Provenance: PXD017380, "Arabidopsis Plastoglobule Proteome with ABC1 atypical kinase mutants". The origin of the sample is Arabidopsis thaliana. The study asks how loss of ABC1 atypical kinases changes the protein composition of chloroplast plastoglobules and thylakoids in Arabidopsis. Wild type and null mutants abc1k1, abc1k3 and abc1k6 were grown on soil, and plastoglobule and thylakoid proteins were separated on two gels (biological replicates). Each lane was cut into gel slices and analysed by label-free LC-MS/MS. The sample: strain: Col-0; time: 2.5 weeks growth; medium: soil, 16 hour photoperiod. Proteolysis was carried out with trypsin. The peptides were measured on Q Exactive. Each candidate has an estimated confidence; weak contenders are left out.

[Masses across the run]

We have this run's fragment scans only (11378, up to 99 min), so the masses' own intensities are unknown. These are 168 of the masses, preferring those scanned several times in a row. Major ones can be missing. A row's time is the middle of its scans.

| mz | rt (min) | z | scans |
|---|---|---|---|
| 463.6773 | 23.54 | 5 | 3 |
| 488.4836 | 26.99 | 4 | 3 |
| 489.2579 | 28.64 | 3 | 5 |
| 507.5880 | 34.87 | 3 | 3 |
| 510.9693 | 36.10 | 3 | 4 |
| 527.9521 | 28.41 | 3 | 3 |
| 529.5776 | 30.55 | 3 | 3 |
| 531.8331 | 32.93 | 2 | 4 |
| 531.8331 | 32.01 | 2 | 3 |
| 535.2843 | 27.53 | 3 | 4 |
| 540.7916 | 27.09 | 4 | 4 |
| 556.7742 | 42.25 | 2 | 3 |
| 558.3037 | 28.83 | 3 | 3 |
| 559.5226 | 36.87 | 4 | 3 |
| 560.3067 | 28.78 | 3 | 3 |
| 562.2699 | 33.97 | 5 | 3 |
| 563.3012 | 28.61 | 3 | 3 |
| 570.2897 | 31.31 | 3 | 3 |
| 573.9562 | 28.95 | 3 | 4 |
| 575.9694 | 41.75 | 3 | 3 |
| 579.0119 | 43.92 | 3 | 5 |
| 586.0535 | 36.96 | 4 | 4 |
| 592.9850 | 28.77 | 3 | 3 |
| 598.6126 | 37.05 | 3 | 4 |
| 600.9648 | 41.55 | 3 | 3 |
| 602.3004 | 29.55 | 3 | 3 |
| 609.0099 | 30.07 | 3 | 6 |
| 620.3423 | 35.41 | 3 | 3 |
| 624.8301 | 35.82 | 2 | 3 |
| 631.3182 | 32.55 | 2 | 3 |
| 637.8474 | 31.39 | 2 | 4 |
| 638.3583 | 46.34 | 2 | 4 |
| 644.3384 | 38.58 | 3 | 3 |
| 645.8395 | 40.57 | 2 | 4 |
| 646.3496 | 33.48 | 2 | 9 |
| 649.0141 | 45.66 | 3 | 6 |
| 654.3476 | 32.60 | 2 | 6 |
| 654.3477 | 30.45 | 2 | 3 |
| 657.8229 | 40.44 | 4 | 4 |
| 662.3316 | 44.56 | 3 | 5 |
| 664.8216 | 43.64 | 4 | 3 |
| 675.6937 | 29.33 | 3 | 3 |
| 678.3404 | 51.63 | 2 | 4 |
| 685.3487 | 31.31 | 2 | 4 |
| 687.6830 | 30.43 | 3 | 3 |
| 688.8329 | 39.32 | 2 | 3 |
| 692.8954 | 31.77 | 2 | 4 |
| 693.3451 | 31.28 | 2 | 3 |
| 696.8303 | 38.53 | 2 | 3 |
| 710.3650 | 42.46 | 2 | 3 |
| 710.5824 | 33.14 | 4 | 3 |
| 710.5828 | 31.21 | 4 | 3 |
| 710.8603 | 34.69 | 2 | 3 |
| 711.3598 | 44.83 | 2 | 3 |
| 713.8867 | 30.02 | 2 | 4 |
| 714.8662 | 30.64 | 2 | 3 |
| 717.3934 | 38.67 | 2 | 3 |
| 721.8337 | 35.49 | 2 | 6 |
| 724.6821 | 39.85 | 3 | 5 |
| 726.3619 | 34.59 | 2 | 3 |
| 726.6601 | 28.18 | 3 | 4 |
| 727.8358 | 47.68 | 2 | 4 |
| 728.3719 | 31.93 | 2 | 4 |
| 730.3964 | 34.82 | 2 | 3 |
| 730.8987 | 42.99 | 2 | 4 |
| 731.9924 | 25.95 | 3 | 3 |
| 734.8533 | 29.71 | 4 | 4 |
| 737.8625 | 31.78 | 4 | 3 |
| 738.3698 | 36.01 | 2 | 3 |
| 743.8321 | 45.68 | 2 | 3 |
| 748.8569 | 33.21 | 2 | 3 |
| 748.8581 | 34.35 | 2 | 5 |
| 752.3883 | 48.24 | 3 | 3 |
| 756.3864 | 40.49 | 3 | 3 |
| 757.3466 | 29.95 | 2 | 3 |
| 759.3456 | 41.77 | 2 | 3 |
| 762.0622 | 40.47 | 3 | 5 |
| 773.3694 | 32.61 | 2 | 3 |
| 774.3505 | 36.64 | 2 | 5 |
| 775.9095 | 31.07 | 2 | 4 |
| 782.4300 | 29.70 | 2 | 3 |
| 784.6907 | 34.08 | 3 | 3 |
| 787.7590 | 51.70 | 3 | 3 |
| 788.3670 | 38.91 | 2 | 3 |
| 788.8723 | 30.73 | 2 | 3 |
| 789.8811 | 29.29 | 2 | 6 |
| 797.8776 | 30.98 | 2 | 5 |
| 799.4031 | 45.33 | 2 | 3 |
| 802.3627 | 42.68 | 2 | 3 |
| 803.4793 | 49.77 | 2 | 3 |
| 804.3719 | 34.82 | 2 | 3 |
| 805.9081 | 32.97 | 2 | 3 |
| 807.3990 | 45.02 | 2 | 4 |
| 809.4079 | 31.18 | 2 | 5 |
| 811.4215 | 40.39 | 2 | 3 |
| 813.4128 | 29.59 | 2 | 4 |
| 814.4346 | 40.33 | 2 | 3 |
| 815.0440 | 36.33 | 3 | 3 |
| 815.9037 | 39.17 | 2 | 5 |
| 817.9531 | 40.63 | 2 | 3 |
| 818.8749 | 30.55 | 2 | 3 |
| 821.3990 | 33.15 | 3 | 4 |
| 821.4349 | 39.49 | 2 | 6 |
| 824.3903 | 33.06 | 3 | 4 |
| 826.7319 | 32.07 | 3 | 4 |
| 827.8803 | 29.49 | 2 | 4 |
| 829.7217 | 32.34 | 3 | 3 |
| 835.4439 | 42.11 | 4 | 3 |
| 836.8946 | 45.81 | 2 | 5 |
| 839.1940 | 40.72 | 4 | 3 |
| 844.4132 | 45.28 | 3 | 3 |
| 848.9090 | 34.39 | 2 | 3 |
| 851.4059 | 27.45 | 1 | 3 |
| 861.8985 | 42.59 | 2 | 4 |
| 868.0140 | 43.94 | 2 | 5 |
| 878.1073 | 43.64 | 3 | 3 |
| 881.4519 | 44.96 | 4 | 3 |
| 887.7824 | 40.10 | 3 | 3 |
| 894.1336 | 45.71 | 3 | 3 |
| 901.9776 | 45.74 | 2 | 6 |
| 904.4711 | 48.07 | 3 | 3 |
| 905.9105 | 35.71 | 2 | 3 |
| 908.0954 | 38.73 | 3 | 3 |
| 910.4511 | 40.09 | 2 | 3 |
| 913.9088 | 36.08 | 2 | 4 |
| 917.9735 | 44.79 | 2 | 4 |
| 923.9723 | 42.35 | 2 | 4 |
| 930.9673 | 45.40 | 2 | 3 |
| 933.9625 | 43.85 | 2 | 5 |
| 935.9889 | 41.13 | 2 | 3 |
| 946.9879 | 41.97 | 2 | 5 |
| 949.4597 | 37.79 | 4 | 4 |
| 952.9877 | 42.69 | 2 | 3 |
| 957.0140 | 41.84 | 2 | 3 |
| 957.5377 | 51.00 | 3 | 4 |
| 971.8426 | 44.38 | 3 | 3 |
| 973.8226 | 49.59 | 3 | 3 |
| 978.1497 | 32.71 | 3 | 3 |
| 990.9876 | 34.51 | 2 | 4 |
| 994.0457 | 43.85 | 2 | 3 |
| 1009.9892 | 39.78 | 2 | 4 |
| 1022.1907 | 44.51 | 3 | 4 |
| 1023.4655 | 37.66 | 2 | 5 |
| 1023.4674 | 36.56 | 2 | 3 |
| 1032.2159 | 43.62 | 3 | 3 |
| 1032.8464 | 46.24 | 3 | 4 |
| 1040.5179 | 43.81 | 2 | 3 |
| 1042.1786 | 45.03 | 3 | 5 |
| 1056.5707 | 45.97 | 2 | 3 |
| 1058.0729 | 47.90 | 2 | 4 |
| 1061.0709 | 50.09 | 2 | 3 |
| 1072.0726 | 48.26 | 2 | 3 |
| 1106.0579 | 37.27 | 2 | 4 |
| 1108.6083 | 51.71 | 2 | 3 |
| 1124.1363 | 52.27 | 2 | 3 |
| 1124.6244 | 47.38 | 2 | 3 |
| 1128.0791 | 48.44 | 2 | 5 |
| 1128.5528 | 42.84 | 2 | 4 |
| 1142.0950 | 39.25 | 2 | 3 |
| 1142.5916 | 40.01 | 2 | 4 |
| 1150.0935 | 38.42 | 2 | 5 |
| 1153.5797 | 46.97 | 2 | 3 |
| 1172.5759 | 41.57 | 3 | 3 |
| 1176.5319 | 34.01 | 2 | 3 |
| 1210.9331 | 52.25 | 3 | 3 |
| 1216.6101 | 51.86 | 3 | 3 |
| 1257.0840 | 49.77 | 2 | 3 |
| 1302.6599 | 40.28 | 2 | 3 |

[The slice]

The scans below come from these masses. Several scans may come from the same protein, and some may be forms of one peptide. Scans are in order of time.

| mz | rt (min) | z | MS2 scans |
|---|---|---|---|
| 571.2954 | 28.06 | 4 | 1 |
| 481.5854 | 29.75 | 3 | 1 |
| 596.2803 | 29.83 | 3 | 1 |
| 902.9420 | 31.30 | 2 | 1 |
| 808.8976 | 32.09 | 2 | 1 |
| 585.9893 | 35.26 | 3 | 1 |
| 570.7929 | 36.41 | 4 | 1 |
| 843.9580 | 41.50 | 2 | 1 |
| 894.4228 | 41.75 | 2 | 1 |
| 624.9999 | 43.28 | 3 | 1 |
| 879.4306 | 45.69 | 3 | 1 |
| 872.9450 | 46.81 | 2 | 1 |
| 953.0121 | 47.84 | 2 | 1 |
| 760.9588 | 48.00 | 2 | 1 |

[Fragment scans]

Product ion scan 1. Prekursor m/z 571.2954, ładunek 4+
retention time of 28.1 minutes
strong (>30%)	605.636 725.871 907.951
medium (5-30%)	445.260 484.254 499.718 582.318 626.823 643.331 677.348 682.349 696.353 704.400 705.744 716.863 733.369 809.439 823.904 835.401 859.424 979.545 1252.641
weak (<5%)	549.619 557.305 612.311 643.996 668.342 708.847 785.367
What each peak is: y14^2 725.871, y7 809.439, y12 1252.641, y13^2 677.348, y12^2 626.823, y14-H2O^2 716.863, y6 696.353, y9 979.545, y5 582.318, y14^3 484.254, y13-H2O^2 668.342
Sequence: LMGTGKIMPTGSEGILNHGNVR (90%)

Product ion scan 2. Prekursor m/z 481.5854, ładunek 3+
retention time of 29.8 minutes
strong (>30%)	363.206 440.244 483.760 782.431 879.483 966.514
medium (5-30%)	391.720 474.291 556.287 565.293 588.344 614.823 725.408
What each peak is: y8^2 440.244, y8 879.483, y9^2 483.760, y6^2 363.206, y7 782.431, y9 966.514, y5 588.344, y7^2 391.720, y10^2 565.293, y10-H2O^2 556.287, y6 725.408, y11^2 614.823
Sequence: DVVYSPGHNLSVR (99%)

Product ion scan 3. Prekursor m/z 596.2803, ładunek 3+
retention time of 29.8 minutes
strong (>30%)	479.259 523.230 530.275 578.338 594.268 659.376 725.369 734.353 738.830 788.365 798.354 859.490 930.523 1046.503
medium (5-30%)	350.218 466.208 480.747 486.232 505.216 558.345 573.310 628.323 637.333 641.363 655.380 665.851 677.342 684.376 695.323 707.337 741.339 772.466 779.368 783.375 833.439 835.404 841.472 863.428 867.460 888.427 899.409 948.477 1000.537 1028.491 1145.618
What each peak is: y5 523.230, y6 594.268, y8 798.354, b6 725.369, b9 1046.503, b5 578.338, b4 479.259, b9-H2O 1028.491, y7-CH4SO 677.342, b7 888.427, b3 350.218, y7 741.339, y4 466.208, y9 899.409, y9-CH4SO 835.404, b8-H2O^2 486.232, y5-H2O 505.216
Sequence: VIHEVM(ox)YTGFAGSM(ox)GR (99%)

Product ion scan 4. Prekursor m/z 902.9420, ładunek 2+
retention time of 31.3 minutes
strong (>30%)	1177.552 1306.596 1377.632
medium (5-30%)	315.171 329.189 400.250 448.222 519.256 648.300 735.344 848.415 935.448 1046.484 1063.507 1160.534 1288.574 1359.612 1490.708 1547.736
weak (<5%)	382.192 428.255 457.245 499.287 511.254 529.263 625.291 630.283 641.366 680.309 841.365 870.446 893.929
What each peak is: y12 1377.632, y11 1306.596, y10 1177.552, y8 935.448, y3 448.222, y6 735.344, y14 1547.736, y9 1063.507, y11-H2O 1288.574, y12-H2O 1359.612, y4 519.256, y7 848.415, y13 1490.708, y9-NH3 1046.484, y5 648.300, y10-NH3 1160.534, b4 315.171, b5 428.255, precursor-H2O^2 893.929, b9 870.446, y12-H2O^2 680.309, b6 499.287, y5-H2O 630.283
Sequence: VSAGLAENQSLSEAWS(fo)K (90%)

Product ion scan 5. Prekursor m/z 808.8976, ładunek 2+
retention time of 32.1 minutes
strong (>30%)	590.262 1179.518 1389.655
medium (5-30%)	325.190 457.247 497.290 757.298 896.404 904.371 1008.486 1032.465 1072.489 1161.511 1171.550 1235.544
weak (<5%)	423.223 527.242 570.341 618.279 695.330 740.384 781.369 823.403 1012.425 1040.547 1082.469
What each peak is: y10 1179.518, y12 1389.655, y10^2 590.262, b3 325.190, y10-H2O 1161.511, y7 896.404, y12^2 695.330, y9 1082.469, y3 423.223, y6 781.369
Sequence: NLPIPADDKDDFKE (99%)

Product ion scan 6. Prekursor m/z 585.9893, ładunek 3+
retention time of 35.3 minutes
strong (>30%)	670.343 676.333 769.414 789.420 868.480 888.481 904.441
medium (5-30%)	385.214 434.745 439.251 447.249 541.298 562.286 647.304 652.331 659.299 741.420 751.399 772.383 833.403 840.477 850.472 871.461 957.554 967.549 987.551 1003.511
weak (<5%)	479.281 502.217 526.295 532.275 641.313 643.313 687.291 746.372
What each peak is: b7 769.414, y8 789.420, y9 888.481, y7 676.333, b6 670.343, b8 868.480, b9 967.549, y10 987.551, y6 562.286, b7^2 385.214, b7-H2O 751.399, a7 741.420, b5 541.298, b6-H2O 652.331, y7-NH3 659.299, b8-H2O 850.472, b8^2 434.745, y8-NH3 772.383, y9-NH3 871.461
Sequence: KDSPLEVVVLNDSGGVK (99%)

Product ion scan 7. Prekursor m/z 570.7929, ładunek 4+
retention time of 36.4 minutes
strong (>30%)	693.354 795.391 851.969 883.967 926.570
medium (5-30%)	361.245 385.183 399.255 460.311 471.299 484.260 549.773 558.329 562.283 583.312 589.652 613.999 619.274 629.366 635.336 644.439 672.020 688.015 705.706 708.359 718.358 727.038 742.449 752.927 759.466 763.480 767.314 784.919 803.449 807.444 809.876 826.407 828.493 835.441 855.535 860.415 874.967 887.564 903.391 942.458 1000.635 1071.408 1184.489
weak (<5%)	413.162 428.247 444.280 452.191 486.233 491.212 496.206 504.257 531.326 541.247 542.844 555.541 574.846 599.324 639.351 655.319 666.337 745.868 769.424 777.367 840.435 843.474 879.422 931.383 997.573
What each peak is: y15^2 883.967, y15-CH4SO^2 851.969, y18^3 693.354, y7-NH3 742.449, y19^3 727.038, y7 759.466, y8 887.564, y15^3 589.652, y14^2 835.441, y16^3 635.336, y3 361.245, y13^2 784.919, y6 644.439, y15-H2O^2 874.967, y4 460.311, y9 1000.635, PTYE internal 491.212, y8^2 444.280, b5-H2O 496.206
Sequence: TTSSHPTYEEM(ox)IKDAIVTLK (99%)

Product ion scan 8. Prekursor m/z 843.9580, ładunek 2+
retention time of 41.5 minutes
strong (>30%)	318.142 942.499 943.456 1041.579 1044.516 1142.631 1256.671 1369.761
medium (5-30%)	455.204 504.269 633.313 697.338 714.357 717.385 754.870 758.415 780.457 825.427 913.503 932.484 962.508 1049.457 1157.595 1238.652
What each peak is: y8 942.499, y11 1256.671, y12 1369.761, b3 318.142, y9 1041.579, y10 1142.631, y11-H2O 1238.652, PLEDLE internal 697.338, y7-H2O 825.427, y5 633.313, y4 504.269, b8-CH4SO 780.457
Sequence: M(ox)GLINTVVPLEDLEK (99%)

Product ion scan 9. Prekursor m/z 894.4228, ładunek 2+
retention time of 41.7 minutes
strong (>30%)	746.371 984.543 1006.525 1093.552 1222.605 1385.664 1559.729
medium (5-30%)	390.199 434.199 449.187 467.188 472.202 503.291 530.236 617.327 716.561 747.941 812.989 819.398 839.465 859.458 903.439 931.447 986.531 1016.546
What each peak is: y9 1093.552, y10 1222.605, y13 1559.729, y11 1385.664, y8 1006.525, y6 746.371, y7 859.458, y5 617.327, y3 390.199
Sequence: EVSSYESFLENLDQK (99%)

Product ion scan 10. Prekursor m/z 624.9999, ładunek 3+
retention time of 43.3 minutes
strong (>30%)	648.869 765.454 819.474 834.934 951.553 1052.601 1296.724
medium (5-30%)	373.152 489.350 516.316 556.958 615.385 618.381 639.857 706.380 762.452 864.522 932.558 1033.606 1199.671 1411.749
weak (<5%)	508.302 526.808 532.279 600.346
What each peak is: y11 1296.724, y9 1052.601, y11^2 648.869, y8 951.553, y6 765.454, y14-H2O^2 834.934, y12 1411.749, y10 1199.671, y11-H2O^2 639.857, y7 864.522, y12^2 706.380, y5 618.381, y9^2 526.808, PFTSV internal 532.279
Sequence: SVQFDPFTSVFETLKK (99%)
Probably mixed in: ESTLGFVDLLR, 2+, precursor 625.35. Ions: y4 516.316, y5 615.385, y6 762.452, y7 819.474, y8 932.558, y9 1033.606

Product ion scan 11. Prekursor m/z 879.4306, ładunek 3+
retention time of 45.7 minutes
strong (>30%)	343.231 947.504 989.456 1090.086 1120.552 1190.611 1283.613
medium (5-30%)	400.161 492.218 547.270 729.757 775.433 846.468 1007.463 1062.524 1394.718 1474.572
What each peak is: b9 1120.552, y3 343.231, y12 1190.611, b10 1283.613, b8-H2O 989.456, y9 947.504, b8 1007.463, y7 775.433, b3 400.161, y8 846.468
Sequence: FDHPYISFLYYGADTAGDFIPVK (90%)

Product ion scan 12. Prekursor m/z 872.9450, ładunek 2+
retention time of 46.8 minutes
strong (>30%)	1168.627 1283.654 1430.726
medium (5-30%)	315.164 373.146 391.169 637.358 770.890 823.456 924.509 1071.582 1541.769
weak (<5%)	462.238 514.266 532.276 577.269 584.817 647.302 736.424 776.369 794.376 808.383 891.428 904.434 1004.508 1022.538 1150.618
Against scan 10, this peptide measures about 128.10 Da lighter. Shifted by that mass: that scan's y6 to 637.358 (y5 here), y7 to 736.424 (y6 here), y8 to 823.456 (y7 here), y9 to 924.509 (y8 here), y10 to 1071.582 (y9 here).
What each peak is: y10 1168.627, y12 1430.726, y11 1283.654, b3 315.164, y8 924.509, y5 637.358, y13-H2O^2 770.890, y7 823.456, y13-NH3 1541.769, y9 1071.582, y10^2 584.817, y10-H2O 1150.618, y6 736.424, b4 462.238, b8-H2O 904.434, b5 577.269, PFTSV internal 532.276
Sequence: SVQFDPFTSVFETLK (99%)

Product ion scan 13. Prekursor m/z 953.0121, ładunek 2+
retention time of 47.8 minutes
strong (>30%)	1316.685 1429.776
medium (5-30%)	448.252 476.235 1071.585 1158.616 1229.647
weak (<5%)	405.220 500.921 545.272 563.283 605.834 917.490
What each peak is: y12 1316.685, y13 1429.776, y10 1158.616, y11 1229.647, y9 1071.585, b4 405.220
Sequence: GYLAAISASSYSFVSLLR (90%)

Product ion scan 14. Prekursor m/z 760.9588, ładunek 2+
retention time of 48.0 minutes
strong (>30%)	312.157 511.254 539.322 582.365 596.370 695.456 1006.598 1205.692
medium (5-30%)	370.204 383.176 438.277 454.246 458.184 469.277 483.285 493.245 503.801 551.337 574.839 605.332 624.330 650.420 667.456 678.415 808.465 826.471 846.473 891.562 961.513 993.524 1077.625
What each peak is: b13 1205.692, b7 695.456, PVD internal 312.157, b10 1006.598, b6 596.370, PVDAAG internal 511.254, y9 826.471, b11 1077.625, b5 483.285, b7-NH3 678.415, b9 891.562, y9-H2O 808.465
Sequence: LLAGQLVPVDAAGLAL (90%)

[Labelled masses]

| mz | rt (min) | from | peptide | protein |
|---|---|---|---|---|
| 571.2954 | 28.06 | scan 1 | LMGTGKIMPTGSEGILNHGNVR | LPAT1 |
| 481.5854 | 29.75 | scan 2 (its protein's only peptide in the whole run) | DVVYSPGHNLSVR | CXE4 (rests on one peptide) |
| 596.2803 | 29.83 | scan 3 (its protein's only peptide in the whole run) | VIHEVM(ox)YTGFAGSM(ox)GR | At1g53070 (rests on one peptide) |
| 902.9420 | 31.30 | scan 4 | VSAGLAENQSLSEAWS(fo)K | a variant or close relative of psbB |
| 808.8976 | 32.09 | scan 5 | NLPIPADDKDDFKE | BASS2 |
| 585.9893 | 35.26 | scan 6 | KDSPLEVVVLNDSGGVK | GAPB |
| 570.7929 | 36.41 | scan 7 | TTSSHPTYEEM(ox)IKDAIVTLK | At2g30620 |
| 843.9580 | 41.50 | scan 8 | M(ox)GLINTVVPLEDLEK | MENB |
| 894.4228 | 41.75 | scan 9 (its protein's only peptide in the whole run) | EVSSYESFLENLDQK | Uncharacterized protein (A0A654E7L6) (rests on one peptide) |
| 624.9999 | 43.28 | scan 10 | SVQFDPFTSVFETLKK | CHL |
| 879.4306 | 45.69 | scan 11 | FDHPYISFLYYGADTAGDFIPVK | CLPF |
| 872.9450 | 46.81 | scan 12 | SVQFDPFTSVFETLK | CHL |
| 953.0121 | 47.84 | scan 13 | GYLAAISASSYSFVSLLR | MOD1 |
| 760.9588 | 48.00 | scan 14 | LLAGQLVPVDAAGLAL | BASS2 |

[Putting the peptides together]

- Scans 5 and 14: 2 peptides of Sodium/pyruvate cotransporter BASS2, chloroplastic (BASS2, Q1EBV7). These scans cover residues 240-255 and 396-409 of its 409 residues.
- Scans 10 and 12: 2 peptides of Chloroplastic lipocalin (CHL, Q9STS7). These scans cover residues 331-346 of its 353 residues.